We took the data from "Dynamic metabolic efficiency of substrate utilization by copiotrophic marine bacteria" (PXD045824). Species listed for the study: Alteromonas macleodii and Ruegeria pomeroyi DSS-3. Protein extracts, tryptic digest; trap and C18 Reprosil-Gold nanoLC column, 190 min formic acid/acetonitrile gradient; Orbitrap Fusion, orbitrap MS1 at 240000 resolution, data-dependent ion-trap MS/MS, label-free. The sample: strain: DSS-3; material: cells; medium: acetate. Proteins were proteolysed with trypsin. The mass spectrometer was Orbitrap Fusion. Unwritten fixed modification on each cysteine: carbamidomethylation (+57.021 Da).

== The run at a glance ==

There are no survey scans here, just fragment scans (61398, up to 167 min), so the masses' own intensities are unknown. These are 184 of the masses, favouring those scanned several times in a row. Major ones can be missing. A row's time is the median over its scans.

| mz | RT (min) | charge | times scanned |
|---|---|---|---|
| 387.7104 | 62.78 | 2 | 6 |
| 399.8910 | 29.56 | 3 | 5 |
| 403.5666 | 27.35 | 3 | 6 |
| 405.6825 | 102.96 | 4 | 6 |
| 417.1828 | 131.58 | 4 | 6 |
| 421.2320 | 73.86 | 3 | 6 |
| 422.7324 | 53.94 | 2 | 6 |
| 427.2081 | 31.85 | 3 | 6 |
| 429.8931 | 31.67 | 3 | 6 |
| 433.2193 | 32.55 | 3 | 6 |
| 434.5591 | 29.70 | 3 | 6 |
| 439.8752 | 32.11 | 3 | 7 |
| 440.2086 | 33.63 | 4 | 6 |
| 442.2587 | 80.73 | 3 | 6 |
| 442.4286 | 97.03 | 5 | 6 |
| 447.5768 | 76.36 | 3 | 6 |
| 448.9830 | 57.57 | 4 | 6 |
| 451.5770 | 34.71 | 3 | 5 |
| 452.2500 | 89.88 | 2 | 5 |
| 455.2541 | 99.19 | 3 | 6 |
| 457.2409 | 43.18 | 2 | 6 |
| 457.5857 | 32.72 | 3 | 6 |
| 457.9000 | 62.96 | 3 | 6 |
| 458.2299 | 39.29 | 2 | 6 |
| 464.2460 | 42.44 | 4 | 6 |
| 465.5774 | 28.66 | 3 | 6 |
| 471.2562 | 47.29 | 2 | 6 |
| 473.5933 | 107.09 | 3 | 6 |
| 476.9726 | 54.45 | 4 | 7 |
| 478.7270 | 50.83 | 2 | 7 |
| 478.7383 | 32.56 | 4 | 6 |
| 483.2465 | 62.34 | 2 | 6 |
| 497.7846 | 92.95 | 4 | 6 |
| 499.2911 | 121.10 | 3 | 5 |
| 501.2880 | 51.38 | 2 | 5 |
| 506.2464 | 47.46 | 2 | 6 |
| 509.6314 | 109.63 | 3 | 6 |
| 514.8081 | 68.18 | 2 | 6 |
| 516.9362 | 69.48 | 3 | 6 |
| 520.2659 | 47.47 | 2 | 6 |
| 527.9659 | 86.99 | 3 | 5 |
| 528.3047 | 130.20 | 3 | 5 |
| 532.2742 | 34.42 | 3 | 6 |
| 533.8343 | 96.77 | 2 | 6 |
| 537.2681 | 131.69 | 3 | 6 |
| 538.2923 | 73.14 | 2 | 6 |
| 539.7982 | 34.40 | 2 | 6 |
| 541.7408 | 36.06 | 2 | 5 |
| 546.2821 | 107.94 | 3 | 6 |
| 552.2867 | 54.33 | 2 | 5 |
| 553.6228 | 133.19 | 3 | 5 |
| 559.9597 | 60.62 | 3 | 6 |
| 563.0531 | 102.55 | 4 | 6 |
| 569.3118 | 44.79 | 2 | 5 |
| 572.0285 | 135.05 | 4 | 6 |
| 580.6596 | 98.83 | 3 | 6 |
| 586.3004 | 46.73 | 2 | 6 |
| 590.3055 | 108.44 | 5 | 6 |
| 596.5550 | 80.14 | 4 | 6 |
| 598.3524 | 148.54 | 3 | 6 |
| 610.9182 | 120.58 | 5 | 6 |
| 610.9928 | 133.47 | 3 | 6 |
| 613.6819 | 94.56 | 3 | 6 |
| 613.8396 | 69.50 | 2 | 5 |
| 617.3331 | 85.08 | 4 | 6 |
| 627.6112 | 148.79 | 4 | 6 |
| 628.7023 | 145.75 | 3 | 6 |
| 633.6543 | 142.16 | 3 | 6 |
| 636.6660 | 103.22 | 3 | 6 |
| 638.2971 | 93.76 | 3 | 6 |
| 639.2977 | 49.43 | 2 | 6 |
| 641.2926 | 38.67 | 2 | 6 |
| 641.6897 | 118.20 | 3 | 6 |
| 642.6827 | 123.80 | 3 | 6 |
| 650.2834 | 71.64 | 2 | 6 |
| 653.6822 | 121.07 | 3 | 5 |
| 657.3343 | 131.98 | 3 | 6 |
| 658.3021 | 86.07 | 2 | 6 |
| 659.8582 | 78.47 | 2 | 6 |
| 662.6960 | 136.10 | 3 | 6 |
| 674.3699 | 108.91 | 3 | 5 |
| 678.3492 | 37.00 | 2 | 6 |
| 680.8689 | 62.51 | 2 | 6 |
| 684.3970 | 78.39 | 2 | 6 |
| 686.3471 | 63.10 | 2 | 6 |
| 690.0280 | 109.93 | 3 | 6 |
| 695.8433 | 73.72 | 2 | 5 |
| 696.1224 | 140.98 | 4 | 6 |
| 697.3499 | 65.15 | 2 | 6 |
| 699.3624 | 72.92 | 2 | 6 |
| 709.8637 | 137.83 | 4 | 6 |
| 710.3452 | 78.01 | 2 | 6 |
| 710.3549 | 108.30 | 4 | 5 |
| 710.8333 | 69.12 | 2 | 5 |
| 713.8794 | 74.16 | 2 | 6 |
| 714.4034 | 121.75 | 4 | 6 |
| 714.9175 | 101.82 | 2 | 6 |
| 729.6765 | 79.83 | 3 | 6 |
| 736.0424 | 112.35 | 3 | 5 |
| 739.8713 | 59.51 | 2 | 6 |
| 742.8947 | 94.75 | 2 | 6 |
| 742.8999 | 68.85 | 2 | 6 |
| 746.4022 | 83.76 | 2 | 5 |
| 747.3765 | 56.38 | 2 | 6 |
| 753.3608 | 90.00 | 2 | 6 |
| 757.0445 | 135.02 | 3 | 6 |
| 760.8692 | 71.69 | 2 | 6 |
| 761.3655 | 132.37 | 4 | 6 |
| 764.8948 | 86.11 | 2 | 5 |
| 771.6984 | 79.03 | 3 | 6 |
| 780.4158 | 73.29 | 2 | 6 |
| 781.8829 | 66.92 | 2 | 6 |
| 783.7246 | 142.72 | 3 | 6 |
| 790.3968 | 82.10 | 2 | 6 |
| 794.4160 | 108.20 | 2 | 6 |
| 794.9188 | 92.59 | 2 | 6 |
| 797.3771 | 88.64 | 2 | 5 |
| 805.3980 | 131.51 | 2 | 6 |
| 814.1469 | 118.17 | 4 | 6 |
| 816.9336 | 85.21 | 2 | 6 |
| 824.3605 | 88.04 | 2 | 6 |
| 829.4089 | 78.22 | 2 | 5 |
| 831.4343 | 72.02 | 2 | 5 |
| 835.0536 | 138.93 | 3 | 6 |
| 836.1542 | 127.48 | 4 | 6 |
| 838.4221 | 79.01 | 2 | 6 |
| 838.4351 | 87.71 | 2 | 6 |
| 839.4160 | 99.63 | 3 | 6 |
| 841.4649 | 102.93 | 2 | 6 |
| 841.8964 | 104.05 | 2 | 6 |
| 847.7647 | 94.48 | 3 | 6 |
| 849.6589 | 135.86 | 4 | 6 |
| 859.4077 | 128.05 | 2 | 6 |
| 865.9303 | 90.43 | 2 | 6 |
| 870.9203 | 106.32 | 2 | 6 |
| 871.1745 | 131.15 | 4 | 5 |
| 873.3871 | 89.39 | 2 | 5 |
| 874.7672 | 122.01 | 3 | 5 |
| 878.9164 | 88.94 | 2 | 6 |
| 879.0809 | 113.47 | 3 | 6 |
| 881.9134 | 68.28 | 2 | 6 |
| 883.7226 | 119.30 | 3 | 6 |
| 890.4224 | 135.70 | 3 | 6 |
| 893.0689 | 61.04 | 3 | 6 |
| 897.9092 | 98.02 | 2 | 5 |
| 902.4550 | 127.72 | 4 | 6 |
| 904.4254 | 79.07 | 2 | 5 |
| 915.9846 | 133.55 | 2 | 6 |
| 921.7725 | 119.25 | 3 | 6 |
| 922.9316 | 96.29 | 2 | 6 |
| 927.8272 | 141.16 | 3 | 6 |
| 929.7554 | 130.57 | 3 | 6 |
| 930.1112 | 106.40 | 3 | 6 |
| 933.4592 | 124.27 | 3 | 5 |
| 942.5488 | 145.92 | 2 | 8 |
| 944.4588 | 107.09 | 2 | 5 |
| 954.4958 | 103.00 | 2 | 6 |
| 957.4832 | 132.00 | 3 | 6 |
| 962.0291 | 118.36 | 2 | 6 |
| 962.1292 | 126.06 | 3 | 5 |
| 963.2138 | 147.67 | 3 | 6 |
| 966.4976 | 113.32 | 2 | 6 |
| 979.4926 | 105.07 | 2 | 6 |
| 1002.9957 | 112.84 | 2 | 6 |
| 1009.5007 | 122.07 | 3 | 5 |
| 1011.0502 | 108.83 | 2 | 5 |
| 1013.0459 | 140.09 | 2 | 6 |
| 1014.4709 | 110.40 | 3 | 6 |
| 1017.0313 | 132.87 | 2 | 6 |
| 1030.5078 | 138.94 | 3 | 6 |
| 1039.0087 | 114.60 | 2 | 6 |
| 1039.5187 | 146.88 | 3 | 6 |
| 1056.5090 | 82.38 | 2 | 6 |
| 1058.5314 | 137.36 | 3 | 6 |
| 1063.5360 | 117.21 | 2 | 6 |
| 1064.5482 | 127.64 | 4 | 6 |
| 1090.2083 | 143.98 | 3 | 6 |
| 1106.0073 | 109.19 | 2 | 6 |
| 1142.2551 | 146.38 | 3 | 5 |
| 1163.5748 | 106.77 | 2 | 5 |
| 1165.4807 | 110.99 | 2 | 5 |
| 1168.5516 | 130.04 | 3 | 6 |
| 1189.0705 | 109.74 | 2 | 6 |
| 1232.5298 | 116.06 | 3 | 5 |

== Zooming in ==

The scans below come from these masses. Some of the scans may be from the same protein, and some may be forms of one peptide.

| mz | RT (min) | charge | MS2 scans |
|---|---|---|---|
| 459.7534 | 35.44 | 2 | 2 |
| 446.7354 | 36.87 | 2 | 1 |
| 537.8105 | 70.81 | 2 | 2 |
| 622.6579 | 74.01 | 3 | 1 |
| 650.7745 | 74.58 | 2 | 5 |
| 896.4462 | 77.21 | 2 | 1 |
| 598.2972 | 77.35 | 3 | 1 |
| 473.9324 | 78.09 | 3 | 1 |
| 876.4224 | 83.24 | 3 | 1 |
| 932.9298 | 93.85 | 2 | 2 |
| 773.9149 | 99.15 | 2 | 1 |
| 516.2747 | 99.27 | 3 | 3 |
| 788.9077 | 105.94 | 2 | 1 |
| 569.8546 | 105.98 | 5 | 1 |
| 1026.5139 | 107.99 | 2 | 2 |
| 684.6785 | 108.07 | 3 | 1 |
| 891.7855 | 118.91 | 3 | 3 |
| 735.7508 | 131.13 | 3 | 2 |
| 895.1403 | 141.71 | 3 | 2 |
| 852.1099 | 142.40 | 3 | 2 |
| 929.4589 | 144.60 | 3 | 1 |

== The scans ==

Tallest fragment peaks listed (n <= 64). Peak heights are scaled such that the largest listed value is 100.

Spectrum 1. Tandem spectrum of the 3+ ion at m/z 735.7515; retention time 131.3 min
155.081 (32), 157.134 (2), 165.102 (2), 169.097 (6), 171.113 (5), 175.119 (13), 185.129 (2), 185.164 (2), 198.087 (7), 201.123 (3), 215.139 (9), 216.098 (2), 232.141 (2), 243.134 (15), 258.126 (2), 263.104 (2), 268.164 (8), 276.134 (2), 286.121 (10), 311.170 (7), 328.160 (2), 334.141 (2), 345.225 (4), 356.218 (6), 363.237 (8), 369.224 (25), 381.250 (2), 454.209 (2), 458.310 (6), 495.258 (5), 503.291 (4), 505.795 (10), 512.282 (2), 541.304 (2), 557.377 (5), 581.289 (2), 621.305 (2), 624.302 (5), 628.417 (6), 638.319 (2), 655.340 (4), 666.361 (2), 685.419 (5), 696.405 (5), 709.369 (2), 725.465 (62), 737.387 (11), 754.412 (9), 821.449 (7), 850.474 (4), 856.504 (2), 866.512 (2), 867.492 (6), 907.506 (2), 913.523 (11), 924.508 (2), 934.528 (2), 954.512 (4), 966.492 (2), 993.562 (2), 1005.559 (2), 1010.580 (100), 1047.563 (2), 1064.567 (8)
Rank 1: LELANGGVIGGTIPGMPAVLLGR
How sure: very strong, 99%
Competing matches: n/a
Peak annotations:
internal PG	155.081
internal LA-CO	157.134
internal PA	169.097
internal IG	171.113
y(1)	175.119
internal LA	185.129
internal GGT-H2O	198.087
a(2)	215.139
internal GGT	216.098
y(2)	232.141
b(2)	243.134
internal IPG	268.164
internal PGM	286.121
internal NGGV	328.160
y(3)	345.225
b(3)	356.218
y(7)²⁺	363.237
internal PAVL	381.250
internal PGMPA	454.209
y(4)	458.310
y(10)²⁺	505.795
b(5)	541.304
y(5)	557.377
b(6)-NH3	581.289
y(6)	628.417
b(7)-NH3	638.319
b(7)	655.340
y(7)	725.465
b(8)-NH3	737.387
b(8)	754.412
b(9)-NH3	850.474
y(8)	856.504
b(9)	867.492
y(9)	913.523
b(10)	924.508
y(10)-NH3	993.562
y(10)	1010.580
b(12)-H2O	1064.567
Probable co-eluting peptide: RPLLPDELAAFDAVVLDPPR, charge 3, m/z 735.41; its peaks: y(3) 369.224, y(6) 696.405, b(7) 821.449, y(8) 866.512

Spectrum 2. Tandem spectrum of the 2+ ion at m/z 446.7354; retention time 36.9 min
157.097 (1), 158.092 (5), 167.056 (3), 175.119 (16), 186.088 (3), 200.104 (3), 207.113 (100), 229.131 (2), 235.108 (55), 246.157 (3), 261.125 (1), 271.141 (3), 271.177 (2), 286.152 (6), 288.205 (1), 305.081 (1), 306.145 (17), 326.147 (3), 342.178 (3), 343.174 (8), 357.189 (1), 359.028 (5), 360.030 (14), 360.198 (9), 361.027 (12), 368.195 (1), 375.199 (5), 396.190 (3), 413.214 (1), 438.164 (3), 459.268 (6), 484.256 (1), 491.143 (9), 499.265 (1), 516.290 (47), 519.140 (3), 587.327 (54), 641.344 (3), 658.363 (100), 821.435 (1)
Rank 1: AYAAGVNAR
How sure: very strong, 99%
Competing matches: n/a
Peak annotations:
internal GV	157.097
y(1)-NH3	158.092
y(1)	175.119
internal NA	186.088
internal AAG	200.104
a(2)	207.113
y(2)-NH3	229.131
b(2)	235.108
y(2)	246.157
internal GVN	271.141
b(3)	306.145
internal AGVN	342.178
y(3)-NH3	343.174
y(3)	360.198
y(4)	459.268
y(5)-NH3	499.265
y(5)	516.290
y(6)	587.327
y(7)	658.363

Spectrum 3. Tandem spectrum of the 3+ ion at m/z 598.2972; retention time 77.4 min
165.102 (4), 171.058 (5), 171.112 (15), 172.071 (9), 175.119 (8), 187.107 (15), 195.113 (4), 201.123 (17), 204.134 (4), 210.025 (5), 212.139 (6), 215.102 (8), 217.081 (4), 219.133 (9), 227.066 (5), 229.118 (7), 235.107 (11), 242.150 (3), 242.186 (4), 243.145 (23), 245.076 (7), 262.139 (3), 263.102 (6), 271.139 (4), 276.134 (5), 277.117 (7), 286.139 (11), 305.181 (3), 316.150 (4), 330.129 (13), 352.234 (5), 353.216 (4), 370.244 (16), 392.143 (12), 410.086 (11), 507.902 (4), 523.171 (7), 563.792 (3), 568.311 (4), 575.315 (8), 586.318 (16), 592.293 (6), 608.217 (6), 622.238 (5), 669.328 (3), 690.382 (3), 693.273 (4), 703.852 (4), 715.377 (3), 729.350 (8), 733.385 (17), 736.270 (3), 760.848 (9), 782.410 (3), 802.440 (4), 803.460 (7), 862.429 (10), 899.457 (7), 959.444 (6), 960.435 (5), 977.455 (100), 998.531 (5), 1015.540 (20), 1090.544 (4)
Rank 1: ASEAYVGPSQNLTLADR at M+1
How sure: very weak, 30%
Competing matches: n/a
Peak annotations:
y(1)	175.119
y(5)	575.315
y(11)²⁺	586.318
prec-NH3³⁺	592.293
y(7)	802.440

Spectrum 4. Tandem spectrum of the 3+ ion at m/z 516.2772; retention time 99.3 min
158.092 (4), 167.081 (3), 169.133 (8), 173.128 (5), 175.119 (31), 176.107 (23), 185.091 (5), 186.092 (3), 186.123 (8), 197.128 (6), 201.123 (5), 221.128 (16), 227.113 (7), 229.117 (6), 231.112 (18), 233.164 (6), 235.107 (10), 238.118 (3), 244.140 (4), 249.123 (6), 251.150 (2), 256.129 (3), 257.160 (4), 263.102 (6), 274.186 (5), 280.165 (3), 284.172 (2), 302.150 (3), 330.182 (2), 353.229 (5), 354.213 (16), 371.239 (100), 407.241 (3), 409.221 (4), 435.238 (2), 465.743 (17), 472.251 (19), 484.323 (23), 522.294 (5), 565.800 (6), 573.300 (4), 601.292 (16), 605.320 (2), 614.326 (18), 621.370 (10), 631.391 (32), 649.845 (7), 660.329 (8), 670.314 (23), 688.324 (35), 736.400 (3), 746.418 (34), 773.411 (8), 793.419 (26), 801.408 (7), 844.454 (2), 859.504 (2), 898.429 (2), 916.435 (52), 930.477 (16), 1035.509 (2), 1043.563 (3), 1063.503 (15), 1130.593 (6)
Rank 1: SRIDESLDFIPVR
How sure: very strong, 99%
Competing matches: n/a
Peak annotations:
y(1)-NH3	158.092
internal PV-CO	169.133
internal SL-CO	173.128
y(1)	175.119
y(3)²⁺	186.123
internal PV	197.128
internal SL	201.123
b(2)-NH3	227.113
internal ID	229.117
internal DF-CO	235.107
b(2)	244.140
y(2)-NH3	257.160
internal DF	263.102
y(2)	274.186
y(3)-H2O	353.229
y(3)-NH3	354.213
y(3)	371.239
b(4)	472.251
y(4)	484.323
a(5)	573.300
b(5)	601.292
y(5)	631.391
a(6)	660.329
b(6)-H2O	670.314
b(6)	688.324
y(6)	746.418
a(7)	773.411
b(7)	801.408
y(7)	859.504
b(8)-H2O	898.429
b(8)	916.435
a(9)	1035.509
b(9)	1063.503
Probable co-eluting peptide: FTAPSLHGDVLSFR, charge 3, m/z 516.27; its peaks: b(2) 249.123, y(3) 409.221, y(5) 621.370, y(6) 736.400, y(7) 793.419, y(8) 930.477, y(9) 1043.563, y(10) 1130.593

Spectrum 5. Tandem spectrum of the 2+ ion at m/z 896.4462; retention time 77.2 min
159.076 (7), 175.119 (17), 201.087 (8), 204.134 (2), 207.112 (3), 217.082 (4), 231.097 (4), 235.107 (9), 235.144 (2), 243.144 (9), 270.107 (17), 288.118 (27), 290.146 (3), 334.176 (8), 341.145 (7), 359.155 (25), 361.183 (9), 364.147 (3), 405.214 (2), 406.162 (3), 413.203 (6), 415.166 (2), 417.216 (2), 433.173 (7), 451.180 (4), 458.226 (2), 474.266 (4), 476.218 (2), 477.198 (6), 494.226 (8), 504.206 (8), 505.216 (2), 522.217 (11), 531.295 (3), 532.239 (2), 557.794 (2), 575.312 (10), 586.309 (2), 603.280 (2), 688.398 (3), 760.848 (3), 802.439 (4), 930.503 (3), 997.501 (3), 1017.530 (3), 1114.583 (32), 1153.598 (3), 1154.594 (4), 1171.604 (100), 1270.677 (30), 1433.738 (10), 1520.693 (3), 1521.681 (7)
Rank 1: ASEAYVGPSQNLTLADR
How sure: very strong, 99%
Competing matches: n/a
Peak annotations:
b(2)	159.076
y(1)	175.119
internal EA	201.087
internal AY-CO	207.112
internal SE	217.082
internal AY	235.107
b(3)-H2O	270.107
b(3)	288.118
y(2)	290.146
internal AYV	334.176
b(4)-H2O	341.145
b(4)	359.155
y(3)	361.183
internal EAY	364.147
internal YVGP	417.216
internal SEAY	451.180
y(4)	474.266
a(5)	494.226
b(5)-H2O	504.206
b(5)	522.217
y(10)²⁺	557.794
y(5)	575.312
y(11)²⁺	586.309
b(6)-H2O	603.280
y(6)	688.398
y(7)	802.439
y(8)	930.503
y(9)	1017.530
y(10)	1114.583
y(11)-H2O	1153.598
y(11)-H2O isotope	1154.594
y(11)	1171.604
y(12)	1270.677
y(13)	1433.738

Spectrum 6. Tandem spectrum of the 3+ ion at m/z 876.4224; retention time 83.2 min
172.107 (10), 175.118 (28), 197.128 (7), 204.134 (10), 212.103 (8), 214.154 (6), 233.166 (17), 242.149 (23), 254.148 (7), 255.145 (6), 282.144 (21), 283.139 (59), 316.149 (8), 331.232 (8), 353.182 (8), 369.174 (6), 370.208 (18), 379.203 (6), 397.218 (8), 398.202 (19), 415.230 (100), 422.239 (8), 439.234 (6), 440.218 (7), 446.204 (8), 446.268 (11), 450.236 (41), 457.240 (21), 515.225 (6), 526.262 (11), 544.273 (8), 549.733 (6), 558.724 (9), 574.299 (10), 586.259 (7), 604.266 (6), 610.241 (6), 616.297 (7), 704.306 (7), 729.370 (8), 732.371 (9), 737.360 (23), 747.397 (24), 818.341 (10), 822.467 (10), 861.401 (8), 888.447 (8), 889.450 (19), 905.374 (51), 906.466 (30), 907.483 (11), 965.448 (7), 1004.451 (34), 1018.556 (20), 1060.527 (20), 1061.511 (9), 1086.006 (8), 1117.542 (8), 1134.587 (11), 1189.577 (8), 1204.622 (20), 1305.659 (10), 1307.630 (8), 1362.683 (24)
Rank 1: unidentified
Part of the spectrum fits: QLQSPPSPAPGQYSALVSNCEPNGK, charge 3, m/z 876.09; its peaks: y(2) 204.134, b(2) 242.149, b(3) 370.208, y(4) 415.230, b(4) 457.240, y(5) 544.273, y(6) 704.306, y(7) 818.341, y(8) 905.374, b(9) 906.466, y(9) 1004.451

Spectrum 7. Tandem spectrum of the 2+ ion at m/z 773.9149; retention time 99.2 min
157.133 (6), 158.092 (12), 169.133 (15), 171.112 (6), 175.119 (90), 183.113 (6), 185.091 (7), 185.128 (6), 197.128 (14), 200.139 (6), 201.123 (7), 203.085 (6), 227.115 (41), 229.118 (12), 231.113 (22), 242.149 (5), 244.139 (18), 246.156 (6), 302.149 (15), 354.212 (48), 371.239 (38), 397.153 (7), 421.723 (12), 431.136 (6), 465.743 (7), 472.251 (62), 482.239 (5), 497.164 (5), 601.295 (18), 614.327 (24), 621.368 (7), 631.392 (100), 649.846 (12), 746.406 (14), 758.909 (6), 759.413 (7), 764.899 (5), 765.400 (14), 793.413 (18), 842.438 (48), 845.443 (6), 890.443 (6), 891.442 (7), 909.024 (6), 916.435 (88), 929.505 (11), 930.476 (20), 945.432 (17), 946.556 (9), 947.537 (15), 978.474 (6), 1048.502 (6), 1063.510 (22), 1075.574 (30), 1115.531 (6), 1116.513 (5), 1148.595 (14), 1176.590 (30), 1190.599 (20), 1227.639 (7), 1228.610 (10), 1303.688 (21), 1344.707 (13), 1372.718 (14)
The same neutral mass as scan 4, at another charge and at about the same time. Shared peaks include scan 4's b(2), b(4), b(5), b(8), b(9), y(1), y(3) and y(5).
Rank 1: SRIDESLDFIPVR
How sure: very strong, 99%
Competing matches: n/a
Peak annotations:
y(1)-NH3	158.092
internal PV-CO	169.133
y(1)	175.119
internal SL-H2O	183.113
internal PV	197.128
internal SL	201.123
b(2)-NH3	227.115
internal ID	229.118
b(2)	244.139
y(3)-NH3	354.212
y(3)	371.239
b(4)	472.251
b(5)	601.295
y(5)	631.392
prec-H2O²⁺	764.899
prec-NH3²⁺	765.400
b(8)	916.435
y(8)-NH3	929.505
b(9)	1063.510
y(9)	1075.574
a(10)	1148.595
b(10)	1176.590
y(10)	1190.599
y(11)	1303.688
a(12)	1344.707
b(12)	1372.718

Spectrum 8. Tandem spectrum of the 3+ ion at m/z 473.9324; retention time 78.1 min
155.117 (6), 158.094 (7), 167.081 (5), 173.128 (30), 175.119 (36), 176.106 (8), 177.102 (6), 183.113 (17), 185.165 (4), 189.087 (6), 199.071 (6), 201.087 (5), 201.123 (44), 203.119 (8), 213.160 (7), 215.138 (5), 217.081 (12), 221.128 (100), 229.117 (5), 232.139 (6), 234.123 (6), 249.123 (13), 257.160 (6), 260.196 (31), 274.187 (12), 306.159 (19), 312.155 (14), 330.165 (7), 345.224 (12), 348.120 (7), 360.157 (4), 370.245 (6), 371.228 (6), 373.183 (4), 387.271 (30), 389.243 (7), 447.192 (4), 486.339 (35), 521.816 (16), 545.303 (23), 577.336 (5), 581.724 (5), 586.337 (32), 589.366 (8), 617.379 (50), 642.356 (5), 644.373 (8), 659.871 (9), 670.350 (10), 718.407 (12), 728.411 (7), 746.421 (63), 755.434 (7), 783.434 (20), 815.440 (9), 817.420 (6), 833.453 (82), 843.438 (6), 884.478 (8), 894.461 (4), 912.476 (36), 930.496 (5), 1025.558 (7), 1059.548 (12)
Rank 1: TFESRPSIIEIK
How sure: strong, 90%
Competing matches: n/a
Peak annotations:
a(2)	221.128
b(2)	249.123
y(2)	260.196
b(3)-H2O	360.157
y(3)-H2O	371.228
internal ESR	373.183
y(3)	389.243
y(9)²⁺	521.816
y(10)-H2O²⁺	577.336
y(10)²⁺	586.337
y(11)²⁺	659.871

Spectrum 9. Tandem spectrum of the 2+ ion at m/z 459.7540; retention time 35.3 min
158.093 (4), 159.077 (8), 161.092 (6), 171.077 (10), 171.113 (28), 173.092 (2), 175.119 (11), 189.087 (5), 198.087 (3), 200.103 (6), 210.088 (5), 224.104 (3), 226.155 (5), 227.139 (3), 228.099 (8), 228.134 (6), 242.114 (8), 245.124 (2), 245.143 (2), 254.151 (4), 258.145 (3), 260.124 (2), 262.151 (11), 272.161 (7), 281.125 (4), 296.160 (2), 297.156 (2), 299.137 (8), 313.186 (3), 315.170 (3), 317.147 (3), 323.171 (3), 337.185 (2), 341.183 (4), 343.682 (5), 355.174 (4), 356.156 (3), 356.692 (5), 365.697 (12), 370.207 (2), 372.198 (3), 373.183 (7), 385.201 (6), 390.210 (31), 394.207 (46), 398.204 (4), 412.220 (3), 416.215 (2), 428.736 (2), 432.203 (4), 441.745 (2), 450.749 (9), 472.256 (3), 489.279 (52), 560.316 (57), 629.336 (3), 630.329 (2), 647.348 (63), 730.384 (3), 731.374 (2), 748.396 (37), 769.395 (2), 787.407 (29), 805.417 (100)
Rank 1: IGTSAVQSR
How sure: very strong, 99%
Competing matches: n/a
Peak annotations:
y(1)-NH3	158.093
internal GT	159.077
internal TS-CO	161.092
internal TS-H2O	171.077
b(2)	171.113
y(1)	175.119
internal TS	189.087
internal VQ	228.134
internal TSA-H2O	242.114
y(2)-NH3	245.124
y(4)²⁺	245.143
b(3)-H2O	254.151
internal SAV	258.145
internal TSA	260.124
y(2)	262.151
b(3)	272.161
y(6)-H2O²⁺	315.170
internal GTSA	317.147
b(4)-H2O	341.183
y(7)-H2O²⁺	365.697
y(3)-H2O	372.198
y(3)-NH3	373.183
y(3)	390.210
y(8)-H2O²⁺	394.207
b(5)-H2O	412.220
prec-H2O²⁺	450.749
y(4)-NH3	472.256
y(4)	489.279
y(5)	560.316
y(6)-H2O	629.336
y(6)	647.348
y(7)-H2O	730.384
y(7)-NH3	731.374
y(7)	748.396
y(8)-H2O	787.407
y(8)	805.417

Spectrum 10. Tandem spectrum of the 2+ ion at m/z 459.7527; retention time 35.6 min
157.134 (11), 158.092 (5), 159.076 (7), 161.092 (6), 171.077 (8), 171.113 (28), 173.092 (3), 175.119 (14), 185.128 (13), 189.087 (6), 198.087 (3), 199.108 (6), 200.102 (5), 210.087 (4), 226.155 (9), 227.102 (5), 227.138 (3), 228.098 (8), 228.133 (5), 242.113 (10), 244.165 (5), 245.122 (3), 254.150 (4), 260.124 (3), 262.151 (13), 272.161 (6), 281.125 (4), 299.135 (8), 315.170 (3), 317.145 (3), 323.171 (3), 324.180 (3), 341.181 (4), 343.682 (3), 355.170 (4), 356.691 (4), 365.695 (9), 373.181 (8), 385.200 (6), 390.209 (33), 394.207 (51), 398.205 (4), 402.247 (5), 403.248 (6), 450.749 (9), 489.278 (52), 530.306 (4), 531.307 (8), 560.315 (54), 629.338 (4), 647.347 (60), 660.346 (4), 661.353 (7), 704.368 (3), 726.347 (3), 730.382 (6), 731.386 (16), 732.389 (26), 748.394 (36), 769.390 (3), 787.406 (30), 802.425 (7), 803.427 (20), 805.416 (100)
Same precursor as scan 9 and at about the same time. The peaks in common include scan 9's y(1), y(2), y(3), y(4), y(5), y(6), y(7) and y(8).
Rank 1: IGTSAVQSR
How sure: very strong, 99%
Competing matches: n/a
Peak annotations:
y(1)-NH3	158.092
internal GT	159.076
internal TS-CO	161.092
internal TS-H2O	171.077
b(2)	171.113
y(1)	175.119
internal TS	189.087
internal VQ	228.133
internal TSA-H2O	242.113
a(3)	244.165
y(2)-NH3	245.122
b(3)-H2O	254.150
internal TSA	260.124
y(2)	262.151
b(3)	272.161
y(6)-H2O²⁺	315.170
internal GTSA	317.145
y(6)²⁺	324.180
b(4)-H2O	341.181
y(7)-H2O²⁺	365.695
y(3)-NH3	373.181
y(3)	390.209
y(8)-H2O²⁺	394.207
prec-H2O²⁺	450.749
y(4)	489.278
y(5)	560.315
y(6)-H2O	629.338
y(6)	647.347
y(7)-H2O	730.382
y(7)	748.394
y(8)-H2O	787.406
y(8)	805.416

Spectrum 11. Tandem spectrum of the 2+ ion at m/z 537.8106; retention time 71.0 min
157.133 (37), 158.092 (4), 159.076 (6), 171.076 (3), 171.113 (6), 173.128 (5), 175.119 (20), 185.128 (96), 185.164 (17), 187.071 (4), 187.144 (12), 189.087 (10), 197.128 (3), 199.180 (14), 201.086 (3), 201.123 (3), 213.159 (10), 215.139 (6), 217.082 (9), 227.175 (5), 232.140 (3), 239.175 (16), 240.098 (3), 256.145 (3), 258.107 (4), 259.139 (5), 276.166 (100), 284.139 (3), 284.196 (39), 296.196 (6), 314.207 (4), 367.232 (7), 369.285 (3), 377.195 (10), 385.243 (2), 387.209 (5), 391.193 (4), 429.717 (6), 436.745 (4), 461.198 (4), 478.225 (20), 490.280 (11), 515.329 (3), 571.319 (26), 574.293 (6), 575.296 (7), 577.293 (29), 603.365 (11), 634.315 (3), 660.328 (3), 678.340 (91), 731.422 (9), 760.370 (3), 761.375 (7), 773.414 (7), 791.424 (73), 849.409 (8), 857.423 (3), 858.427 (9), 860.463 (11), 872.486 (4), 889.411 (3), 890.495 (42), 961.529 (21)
Rank 1: IAVLTVSDTR
How sure: very strong, 99%
Competing matches: n/a
Peak annotations:
a(2)	157.133
y(1)-NH3	158.092
internal AV	171.113
internal TV-CO	173.128
y(1)	175.119
b(2)	185.128
internal VL-CO	185.164
internal LT-CO	187.144
internal LT-H2O	197.128
internal TV	201.123
internal VL	213.159
internal LT	215.139
y(2)-NH3	259.139
y(2)	276.166
b(3)	284.196
internal VLT-H2O	296.196
internal VLT	314.207
internal AVLT	385.243
y(7)-H2O²⁺	387.209
y(3)	391.193
y(8)-H2O²⁺	436.745
y(4)-NH3	461.198
y(4)	478.225
y(5)	577.293
y(6)-H2O	660.328
y(6)	678.340
y(7)-H2O	773.414
y(7)	791.424
y(8)-H2O	872.486
y(8)	890.495
y(9)	961.529
Probable co-eluting peptide: SEEQLIAMR, charge 2, m/z 538.77; its peaks: b(2) 217.082, y(3) 377.195, y(4) 490.280, y(5) 603.365, y(6) 731.422, y(7) 860.463

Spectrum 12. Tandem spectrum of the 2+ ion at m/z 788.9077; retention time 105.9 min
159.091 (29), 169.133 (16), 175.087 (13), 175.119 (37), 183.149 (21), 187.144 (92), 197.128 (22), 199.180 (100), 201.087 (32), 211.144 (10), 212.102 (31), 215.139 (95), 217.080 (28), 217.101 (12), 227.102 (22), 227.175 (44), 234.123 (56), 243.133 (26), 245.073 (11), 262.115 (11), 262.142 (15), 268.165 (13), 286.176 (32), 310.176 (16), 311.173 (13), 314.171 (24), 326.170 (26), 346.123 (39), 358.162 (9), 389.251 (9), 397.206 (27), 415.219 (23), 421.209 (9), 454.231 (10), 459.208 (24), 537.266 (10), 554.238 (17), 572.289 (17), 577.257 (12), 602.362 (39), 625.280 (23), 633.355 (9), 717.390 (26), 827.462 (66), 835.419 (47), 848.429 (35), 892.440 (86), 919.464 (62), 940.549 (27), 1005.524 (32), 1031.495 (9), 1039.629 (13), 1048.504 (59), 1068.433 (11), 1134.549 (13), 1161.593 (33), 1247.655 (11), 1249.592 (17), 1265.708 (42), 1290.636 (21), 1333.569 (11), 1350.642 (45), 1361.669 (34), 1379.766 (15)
Rank 1: LITDELGPLADEYK
How sure: very strong, 99%
Competing matches: n/a
Peak annotations:
a(2)	199.180
b(2)	227.175
internal LGP	268.165
y(2)	310.176
internal TDE	346.123
internal DEL	358.162
internal ELGP	397.206
y(3)-H2O	421.209
internal ITDE	459.208
b(5)	572.289
y(5)	625.280
y(7)	835.419
y(8)	892.440
y(9)	1005.524
y(11)	1249.592
y(12)	1350.642
Probable co-eluting peptide: TLAELEAMDNVTLR, charge 2, m/z 788.41; its peaks: y(1) 175.119, b(2) 215.139, b(3) 286.176, y(3) 389.251, b(4) 415.219, y(5) 602.362, y(6) 717.390, y(7) 848.429, y(8) 919.464, y(9) 1048.504, y(10) 1161.593, y(11) 1290.636, y(12) 1361.669

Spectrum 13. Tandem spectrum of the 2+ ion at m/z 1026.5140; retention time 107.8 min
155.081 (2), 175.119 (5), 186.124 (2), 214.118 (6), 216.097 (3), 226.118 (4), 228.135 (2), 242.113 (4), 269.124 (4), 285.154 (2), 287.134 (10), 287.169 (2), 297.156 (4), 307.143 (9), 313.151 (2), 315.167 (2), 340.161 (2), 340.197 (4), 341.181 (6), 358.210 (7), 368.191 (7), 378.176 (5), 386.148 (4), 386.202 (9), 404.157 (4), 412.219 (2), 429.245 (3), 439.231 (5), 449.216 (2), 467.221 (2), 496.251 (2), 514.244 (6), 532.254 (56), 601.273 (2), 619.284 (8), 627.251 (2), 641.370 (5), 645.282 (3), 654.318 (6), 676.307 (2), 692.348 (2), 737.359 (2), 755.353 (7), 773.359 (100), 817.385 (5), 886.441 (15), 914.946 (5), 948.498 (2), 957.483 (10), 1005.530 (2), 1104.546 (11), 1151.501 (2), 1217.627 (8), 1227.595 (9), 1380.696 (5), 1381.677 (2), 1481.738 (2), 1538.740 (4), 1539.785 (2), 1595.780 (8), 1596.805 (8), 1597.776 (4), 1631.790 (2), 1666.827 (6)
Rank 1: ATGGVAGGTYLFALPGSPGACK
How sure: very strong, 99%
Competing matches: n/a
Peak annotations:
b(2)-H2O	155.081
internal GGV	214.118
internal TGG	216.097
internal PGA	226.118
internal GVA	228.135
internal PGS	242.113
b(4)-H2O	269.124
internal GGVA	285.154
b(4)	287.134
y(2)	307.143
internal SPGA	313.151
internal TGGV	315.167
a(5)	358.210
b(5)-H2O	368.191
y(3)	378.176
internal PGAC	386.148
b(5)	386.202
b(6)-H2O	439.231
internal PGSPGA	467.221
b(7)-H2O	496.251
y(5)	532.254
y(6)-H2O	601.273
y(6)	619.284
b(9)-H2O	654.318
y(7)	676.307
y(8)-H2O	755.353
y(8)	773.359
b(10)-H2O	817.385
y(9)	886.441
y(10)	957.483
y(11)	1104.546
y(12)	1217.627
y(13)	1380.696
y(14)	1481.738
y(16)	1595.780
y(17)	1666.827

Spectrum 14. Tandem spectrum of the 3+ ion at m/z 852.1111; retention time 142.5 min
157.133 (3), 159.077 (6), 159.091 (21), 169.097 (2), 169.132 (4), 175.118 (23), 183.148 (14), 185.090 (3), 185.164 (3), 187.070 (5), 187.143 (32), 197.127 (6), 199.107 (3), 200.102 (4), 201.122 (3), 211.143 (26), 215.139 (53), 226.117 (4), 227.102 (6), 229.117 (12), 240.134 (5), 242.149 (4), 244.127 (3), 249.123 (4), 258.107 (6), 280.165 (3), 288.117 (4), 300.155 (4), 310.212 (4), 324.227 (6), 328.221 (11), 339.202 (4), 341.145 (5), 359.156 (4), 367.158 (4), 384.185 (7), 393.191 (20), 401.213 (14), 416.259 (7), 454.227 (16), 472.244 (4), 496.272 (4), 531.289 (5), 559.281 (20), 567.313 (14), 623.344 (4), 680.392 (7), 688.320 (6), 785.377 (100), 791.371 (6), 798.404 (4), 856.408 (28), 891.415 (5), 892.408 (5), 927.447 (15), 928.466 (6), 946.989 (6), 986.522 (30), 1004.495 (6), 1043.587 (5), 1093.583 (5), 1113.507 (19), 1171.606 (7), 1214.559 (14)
Rank 1: TLLPLIGADLWFTGEAAPEGTPER
How sure: strong, 90%
Competing matches: n/a
Peak annotations:
internal TG	159.077
immonium W	159.091
internal AP	169.097
y(1)	175.118
internal LP-CO	183.148
internal AD	187.070
a(2)	187.143
b(2)-H2O	197.127
internal TP	199.107
internal DL-CO	201.122
internal LP	211.143
b(2)	215.139
internal PE	227.102
internal DL	229.117
internal AAP	240.134
internal IGA	242.149
internal FT	249.123
internal GEA	258.107
internal TGE	288.117
internal ADL	300.155
b(3)-H2O	310.212
internal LLP	324.227
b(3)	328.221
internal TGEA	359.156
y(3)-NH3	384.185
y(7)²⁺	393.191
y(3)	401.213
y(5)	559.281
internal PLIGAD	567.313
y(6)	688.320
y(7)	785.377
y(8)	856.408
y(9)	927.447
y(11)	1113.507
y(12)	1214.559

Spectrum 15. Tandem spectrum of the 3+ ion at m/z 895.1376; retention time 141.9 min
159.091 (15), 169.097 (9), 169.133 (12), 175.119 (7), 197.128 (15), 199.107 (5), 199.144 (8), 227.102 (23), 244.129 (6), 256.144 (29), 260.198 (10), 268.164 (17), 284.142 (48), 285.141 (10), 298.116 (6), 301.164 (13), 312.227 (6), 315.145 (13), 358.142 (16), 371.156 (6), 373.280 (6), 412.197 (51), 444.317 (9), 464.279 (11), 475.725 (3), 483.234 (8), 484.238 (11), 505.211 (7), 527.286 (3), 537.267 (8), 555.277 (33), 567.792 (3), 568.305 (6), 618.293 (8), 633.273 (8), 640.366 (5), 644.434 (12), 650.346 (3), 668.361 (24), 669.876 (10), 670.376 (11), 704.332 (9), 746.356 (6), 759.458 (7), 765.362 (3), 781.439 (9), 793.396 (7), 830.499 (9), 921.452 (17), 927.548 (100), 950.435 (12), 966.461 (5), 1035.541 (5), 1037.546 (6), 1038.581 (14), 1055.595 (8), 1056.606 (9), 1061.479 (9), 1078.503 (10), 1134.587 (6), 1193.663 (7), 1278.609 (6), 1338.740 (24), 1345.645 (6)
Rank 1: GAPEMFLFNAPVAPWQPADSLAIIK
How sure: very strong, 99%
Competing matches: n/a
Peak annotations:
immonium W	159.091
y(2)	260.198
internal APV	268.164
internal PEM	358.142
internal PADS	371.156
y(3)	373.280
internal PWQ	412.197
y(4)	444.317
y(9)²⁺	464.279
internal APWQ	483.234
internal PADSL	484.238
internal PEMF	505.211
internal PADSLA	555.277
internal PEMFL	618.293
b(6)	633.273
y(6)	644.434
y(12)²⁺	669.876
y(12)²⁺ isotope	670.376
b(7)	746.356
y(7)	759.458
internal PEMFLF	765.362
y(8)	830.499
y(9)	927.548
y(10)-NH3	1038.581
y(10)	1055.595
y(10) isotope	1056.606
b(10)-NH3	1061.479
b(10)	1078.503
y(12)	1338.740
b(13)	1345.645

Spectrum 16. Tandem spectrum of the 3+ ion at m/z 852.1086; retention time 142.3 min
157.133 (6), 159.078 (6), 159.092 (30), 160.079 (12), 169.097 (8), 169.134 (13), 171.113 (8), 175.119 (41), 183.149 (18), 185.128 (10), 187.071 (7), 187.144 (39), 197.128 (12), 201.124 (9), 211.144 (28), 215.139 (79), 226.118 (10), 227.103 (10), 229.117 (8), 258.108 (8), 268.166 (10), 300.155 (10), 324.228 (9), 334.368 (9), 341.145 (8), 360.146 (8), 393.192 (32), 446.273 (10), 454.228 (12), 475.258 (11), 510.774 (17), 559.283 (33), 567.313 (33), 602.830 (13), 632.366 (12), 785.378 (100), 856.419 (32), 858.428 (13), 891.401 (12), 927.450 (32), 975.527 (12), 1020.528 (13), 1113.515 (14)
Same precursor as scan 14 and at about the same time. Recurring here: that scan's b(2), y(1), y(5), y(7), y(7)²⁺, y(8), y(9) and y(11).
Rank 1: TLLPLIGADLWFTGEAAPEGTPER
How sure: strong, 90%
Competing matches: n/a
Peak annotations:
internal TG	159.078
immonium W	159.092
internal AP	169.097
internal IG	171.113
y(1)	175.119
internal LP-CO	183.149
internal AD	187.071
a(2)	187.144
b(2)-H2O	197.128
internal DL-CO	201.124
internal LP	211.144
b(2)	215.139
internal PE	227.103
internal DL	229.117
internal GEA	258.108
internal ADL	300.155
internal LLP	324.228
y(7)²⁺	393.192
y(5)	559.283
internal PLIGAD	567.313
y(7)	785.378
y(8)	856.419
y(9)	927.450
y(11)	1113.515

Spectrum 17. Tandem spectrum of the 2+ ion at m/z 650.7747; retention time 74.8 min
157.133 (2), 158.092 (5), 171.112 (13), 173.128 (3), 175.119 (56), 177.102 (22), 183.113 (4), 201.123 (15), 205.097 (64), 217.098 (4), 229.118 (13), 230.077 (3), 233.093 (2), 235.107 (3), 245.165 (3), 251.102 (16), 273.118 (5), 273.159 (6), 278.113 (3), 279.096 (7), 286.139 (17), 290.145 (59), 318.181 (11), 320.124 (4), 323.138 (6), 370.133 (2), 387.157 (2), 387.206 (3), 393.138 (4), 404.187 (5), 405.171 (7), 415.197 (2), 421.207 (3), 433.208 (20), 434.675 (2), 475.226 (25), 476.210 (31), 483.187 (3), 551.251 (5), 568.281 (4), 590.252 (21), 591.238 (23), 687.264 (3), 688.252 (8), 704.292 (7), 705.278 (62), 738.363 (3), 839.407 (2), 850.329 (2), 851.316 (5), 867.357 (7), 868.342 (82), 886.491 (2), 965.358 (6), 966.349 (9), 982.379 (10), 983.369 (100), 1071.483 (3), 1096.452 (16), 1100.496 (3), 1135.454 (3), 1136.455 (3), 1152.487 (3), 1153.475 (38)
Rank 1: unknown

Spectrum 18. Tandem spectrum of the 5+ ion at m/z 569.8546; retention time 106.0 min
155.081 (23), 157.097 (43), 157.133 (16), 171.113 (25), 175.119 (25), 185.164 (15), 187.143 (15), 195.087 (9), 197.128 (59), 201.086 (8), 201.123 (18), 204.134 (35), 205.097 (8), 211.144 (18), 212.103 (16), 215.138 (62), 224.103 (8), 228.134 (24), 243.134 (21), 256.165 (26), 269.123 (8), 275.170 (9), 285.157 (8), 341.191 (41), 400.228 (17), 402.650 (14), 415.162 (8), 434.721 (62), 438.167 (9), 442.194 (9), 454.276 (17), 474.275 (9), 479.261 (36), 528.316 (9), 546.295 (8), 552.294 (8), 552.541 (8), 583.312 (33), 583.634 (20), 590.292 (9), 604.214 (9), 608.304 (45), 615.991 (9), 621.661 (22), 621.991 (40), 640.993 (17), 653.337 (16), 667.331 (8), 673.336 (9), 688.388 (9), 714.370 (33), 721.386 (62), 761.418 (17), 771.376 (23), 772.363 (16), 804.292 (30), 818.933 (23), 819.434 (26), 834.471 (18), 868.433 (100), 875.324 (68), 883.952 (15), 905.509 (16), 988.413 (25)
Rank 1: unidentified

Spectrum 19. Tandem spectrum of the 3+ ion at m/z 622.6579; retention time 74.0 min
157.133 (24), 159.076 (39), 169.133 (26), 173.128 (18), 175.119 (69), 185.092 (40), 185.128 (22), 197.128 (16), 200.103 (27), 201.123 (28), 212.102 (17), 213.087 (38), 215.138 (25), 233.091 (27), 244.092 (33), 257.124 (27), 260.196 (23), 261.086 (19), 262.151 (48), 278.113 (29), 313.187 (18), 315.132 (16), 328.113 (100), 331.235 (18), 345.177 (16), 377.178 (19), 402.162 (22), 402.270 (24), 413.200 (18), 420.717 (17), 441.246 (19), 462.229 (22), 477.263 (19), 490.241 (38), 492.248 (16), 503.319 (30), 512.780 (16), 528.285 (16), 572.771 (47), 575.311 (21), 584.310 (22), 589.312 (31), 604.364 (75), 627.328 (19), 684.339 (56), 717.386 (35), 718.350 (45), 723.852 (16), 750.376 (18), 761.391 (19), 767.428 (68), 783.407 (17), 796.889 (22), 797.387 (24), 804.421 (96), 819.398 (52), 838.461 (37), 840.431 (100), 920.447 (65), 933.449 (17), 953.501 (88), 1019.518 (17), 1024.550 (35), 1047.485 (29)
Rank 1: LAQQSVSAQDAYTTAALK
How sure: very strong, 99%
Competing matches: n/a
Peak annotations:
a(2)	157.133
b(2)	185.128
y(2)	260.196
b(3)	313.187
internal AQD	315.132
y(3)	331.235
internal SVSA	345.177
internal SAQD	402.162
y(4)	402.270
b(4)	441.246
y(5)	503.319
b(5)	528.285
y(6)	604.364
y(7)	767.428
y(8)	838.461
y(9)	953.501
Probable co-eluting peptide: DPDISGLAVDSR, charge 2, m/z 622.81; its peaks: y(1) 175.119, b(2) 213.087, y(2) 262.151, b(3) 328.113, y(3) 377.178, y(7) 717.386, y(8) 804.421

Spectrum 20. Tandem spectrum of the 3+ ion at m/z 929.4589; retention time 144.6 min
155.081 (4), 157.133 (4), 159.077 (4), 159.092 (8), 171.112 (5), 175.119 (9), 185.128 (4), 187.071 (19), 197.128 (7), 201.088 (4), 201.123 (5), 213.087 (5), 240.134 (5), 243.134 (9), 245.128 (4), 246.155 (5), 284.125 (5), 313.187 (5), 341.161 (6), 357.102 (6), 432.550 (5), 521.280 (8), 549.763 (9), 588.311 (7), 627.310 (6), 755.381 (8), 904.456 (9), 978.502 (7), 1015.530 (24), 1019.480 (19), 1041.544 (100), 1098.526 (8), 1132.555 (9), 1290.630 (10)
Rank 1: DPAPFVQFIDGDCALVPGWLAAAEAR
How sure: strong, 90%
Competing matches: n/a
Peak annotations:
internal PG	155.081
internal AL-CO	157.133
immonium W	159.092
y(1)	175.119
internal AL	185.128
internal VP	197.128
internal AE	201.088
b(2)	213.087
internal PF	245.128
y(2)	246.155
b(3)	284.125
internal PGW	341.161
y(10)²⁺	521.280
y(6)	588.311
b(6)	627.310
b(7)	755.381
b(9)	1015.530
y(10)	1041.544

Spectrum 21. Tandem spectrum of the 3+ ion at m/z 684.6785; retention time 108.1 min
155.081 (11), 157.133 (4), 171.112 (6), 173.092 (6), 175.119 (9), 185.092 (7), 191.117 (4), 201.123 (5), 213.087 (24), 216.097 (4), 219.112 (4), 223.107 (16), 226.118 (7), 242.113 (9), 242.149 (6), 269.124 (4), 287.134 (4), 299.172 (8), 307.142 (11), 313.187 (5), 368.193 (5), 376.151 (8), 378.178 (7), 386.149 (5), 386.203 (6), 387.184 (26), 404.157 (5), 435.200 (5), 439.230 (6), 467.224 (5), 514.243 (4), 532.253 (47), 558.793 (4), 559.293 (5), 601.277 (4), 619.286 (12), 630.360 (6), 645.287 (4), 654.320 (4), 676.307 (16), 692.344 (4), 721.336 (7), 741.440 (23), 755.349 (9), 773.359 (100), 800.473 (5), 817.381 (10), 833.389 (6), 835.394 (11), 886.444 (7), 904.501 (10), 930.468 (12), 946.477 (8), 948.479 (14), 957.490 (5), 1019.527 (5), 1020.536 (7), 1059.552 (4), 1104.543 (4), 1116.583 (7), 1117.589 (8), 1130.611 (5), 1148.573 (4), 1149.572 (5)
Same neutral mass as scan 13, at another charge and at about the same time. The peaks in common include scan 13's y(3), y(5), y(6), y(7), y(8), y(9), y(10) and y(11).
Rank 1: ATGGVAGGTYLFALPGSPGACK
How sure: very strong, 99%
Competing matches: n/a
Peak annotations:
b(2)-H2O	155.081
internal VA	171.112
b(2)	173.092
internal SP	185.092
internal FA-CO	191.117
internal TGG	216.097
internal FA	219.112
internal PGA	226.118
internal PGS	242.113
b(4)-H2O	269.124
b(4)	287.134
y(2)	307.142
b(5)-H2O	368.193
y(3)	378.178
internal PGAC	386.149
b(5)	386.203
y(8)²⁺	387.184
y(4)	435.200
b(6)-H2O	439.230
internal PGSPGA	467.224
y(5)	532.253
y(6)-H2O	601.277
y(6)	619.286
b(9)-H2O	654.320
y(7)	676.307
y(8)-H2O	755.349
y(8)	773.359
b(10)-H2O	817.381
b(10)	835.394
y(9)	886.444
b(11)-H2O	930.468
b(11)	948.479
y(10)	957.490
y(11)	1104.543
b(13)-H2O	1148.573
b(13)-H2O isotope	1149.572

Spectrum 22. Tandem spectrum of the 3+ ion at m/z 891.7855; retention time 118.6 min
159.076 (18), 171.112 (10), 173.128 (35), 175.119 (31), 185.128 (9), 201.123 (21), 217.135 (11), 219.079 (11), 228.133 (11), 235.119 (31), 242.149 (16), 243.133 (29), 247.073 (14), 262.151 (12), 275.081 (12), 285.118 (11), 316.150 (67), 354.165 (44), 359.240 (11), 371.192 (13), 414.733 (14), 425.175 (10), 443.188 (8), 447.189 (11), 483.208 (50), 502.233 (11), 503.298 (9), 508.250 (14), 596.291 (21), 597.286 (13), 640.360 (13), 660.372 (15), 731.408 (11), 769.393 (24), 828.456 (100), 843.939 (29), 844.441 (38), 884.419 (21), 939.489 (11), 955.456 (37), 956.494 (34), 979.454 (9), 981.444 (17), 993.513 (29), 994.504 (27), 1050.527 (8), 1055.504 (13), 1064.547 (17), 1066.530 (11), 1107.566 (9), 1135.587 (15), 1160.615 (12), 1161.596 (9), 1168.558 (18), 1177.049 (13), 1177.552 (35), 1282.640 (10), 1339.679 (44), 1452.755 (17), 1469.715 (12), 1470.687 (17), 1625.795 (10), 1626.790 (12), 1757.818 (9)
Rank 1: SASGGTLLANDPHLGFAAPSTWYLAR
How sure: strong, 90%
Competing matches: n/a
Peak annotations:
b(2)	159.076
y(1)	175.119
b(4)-H2O	285.118
y(3)	359.240
b(6)-H2O	443.188
y(15)²⁺	843.939
y(15)²⁺ isotope	844.441
y(8)	993.513
y(19)²⁺	1050.527
y(9)	1064.547
y(10)	1135.587
y(12)	1339.679
y(13)	1452.755
Probable co-eluting peptide: SLDMMLGALNCPFGTGHMGVTAENVADEHQISR, charge 4, m/z 890.41; its peaks: b(2) 201.123, y(2) 262.151, b(3) 316.150, b(4) 447.189, y(6) 769.393, y(7) 884.419, y(8) 955.456, y(15) 1625.795

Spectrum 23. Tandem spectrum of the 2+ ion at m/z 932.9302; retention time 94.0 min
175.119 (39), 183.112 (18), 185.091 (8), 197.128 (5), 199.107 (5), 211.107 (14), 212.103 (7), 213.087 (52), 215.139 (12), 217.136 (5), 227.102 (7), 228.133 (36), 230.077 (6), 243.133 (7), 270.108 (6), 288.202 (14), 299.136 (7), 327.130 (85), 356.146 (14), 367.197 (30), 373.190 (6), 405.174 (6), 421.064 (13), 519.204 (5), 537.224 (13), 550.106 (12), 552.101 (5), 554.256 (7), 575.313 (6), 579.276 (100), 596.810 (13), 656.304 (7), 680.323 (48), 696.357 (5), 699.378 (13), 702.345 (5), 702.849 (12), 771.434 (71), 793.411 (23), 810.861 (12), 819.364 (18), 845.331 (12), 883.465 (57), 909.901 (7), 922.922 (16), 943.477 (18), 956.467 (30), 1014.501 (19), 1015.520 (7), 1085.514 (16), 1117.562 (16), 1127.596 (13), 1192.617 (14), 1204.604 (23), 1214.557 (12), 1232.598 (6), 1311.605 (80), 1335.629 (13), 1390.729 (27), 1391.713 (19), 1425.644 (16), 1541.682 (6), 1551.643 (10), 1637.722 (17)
Rank 1: LNPDNPEEYLTPDGYK
How sure: very strong, 99%
Competing matches: n/a
Peak annotations:
b(2)-NH3	211.107
b(2)	228.133
internal PDG	270.108
internal NPD	327.130
internal PEE	356.146
y(3)	367.197
internal PEEY	519.204
b(5)-NH3	537.224
b(5)	554.256
y(5)	579.276
y(11)²⁺	656.304
y(6)	680.323
y(7)	793.411
y(14)-NH3²⁺	810.861
y(14)²⁺	819.364
y(8)	956.467
y(9)	1085.514
y(10)	1214.557
y(11)	1311.605
y(12)	1425.644
y(14)	1637.722

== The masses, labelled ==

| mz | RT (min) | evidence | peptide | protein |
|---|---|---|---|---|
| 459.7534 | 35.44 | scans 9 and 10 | IGTSAVQSR | Molybdenum cofactor biosynthesis protein B (Q5LX71) |
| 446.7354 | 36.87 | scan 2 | AYAAGVNAR | Penicillin amidase family protein (Q5LRP7) |
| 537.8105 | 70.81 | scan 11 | IAVLTVSDTR | Molybdenum cofactor biosynthesis protein B (Q5LX71) |
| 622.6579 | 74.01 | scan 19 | LAQQSVSAQDAYTTAALK | Penicillin amidase family protein (Q5LRP7) |
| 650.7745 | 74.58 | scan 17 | unlabelled | - |
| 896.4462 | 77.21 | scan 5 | ASEAYVGPSQNLTLADR | Penicillin amidase family protein (Q5LRP7) |
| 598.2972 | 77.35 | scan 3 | ASEAYVGPSQNLTLADR at M+1 (only a guess) | Penicillin amidase family protein (Q5LRP7), if the peptide is right |
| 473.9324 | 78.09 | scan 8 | TFESRPSIIEIK | Penicillin amidase family protein (Q5LRP7) |
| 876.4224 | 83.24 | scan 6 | unlabelled | - |
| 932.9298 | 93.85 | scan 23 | LNPDNPEEYLTPDGYK | Penicillin amidase family protein (Q5LRP7) |
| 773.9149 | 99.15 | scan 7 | SRIDESLDFIPVR | Molybdenum cofactor biosynthesis protein B (Q5LX71) |
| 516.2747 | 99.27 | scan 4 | SRIDESLDFIPVR | Molybdenum cofactor biosynthesis protein B (Q5LX71) |
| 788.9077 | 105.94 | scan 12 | LITDELGPLADEYK | Penicillin amidase family protein (Q5LRP7) |
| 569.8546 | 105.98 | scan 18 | unlabelled | - |
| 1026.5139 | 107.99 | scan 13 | ATGGVAGGTYLFALPGSPGACK | Molybdenum cofactor biosynthesis protein B (Q5LX71) |
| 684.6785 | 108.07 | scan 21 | ATGGVAGGTYLFALPGSPGACK | Molybdenum cofactor biosynthesis protein B (Q5LX71) |
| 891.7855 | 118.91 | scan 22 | SASGGTLLANDPHLGFAAPSTWYLAR | Penicillin amidase family protein (Q5LRP7) |
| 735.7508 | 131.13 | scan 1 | LELANGGVIGGTIPGMPAVLLGR | Penicillin amidase family protein (Q5LRP7) |
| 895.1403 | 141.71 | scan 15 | GAPEMFLFNAPVAPWQPADSLAIIK | Penicillin amidase family protein (Q5LRP7) |
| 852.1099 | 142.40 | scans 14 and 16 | TLLPLIGADLWFTGEAAPEGTPER | Penicillin amidase family protein (Q5LRP7) |
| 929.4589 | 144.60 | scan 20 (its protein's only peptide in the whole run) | DPAPFVQFIDGDCALVPGWLAAAEAR | Glycosyl transferase, group 2 family protein (Q5LV49) (rests on one peptide) |

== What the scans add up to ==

- Scans 1, 2, 5, 8, 12, 14, 15, 16, 19, 22 and 23: 10 peptides of Penicillin amidase family protein (SPO2078, Q5LRP7). These scans cover residues 120-146, 158-182, 272-320, 343-370, 437-453, 566-589 and 626-639 of its 822 residues. Scan 3 may belong here too.
- Scans 4, 7, 9, 10, 11, 13 and 21: 4 peptides of Molybdenum cofactor biosynthesis protein B (SPO0291, Q5LX71). These scans cover residues 2-24 and 116-146 of its 180 residues.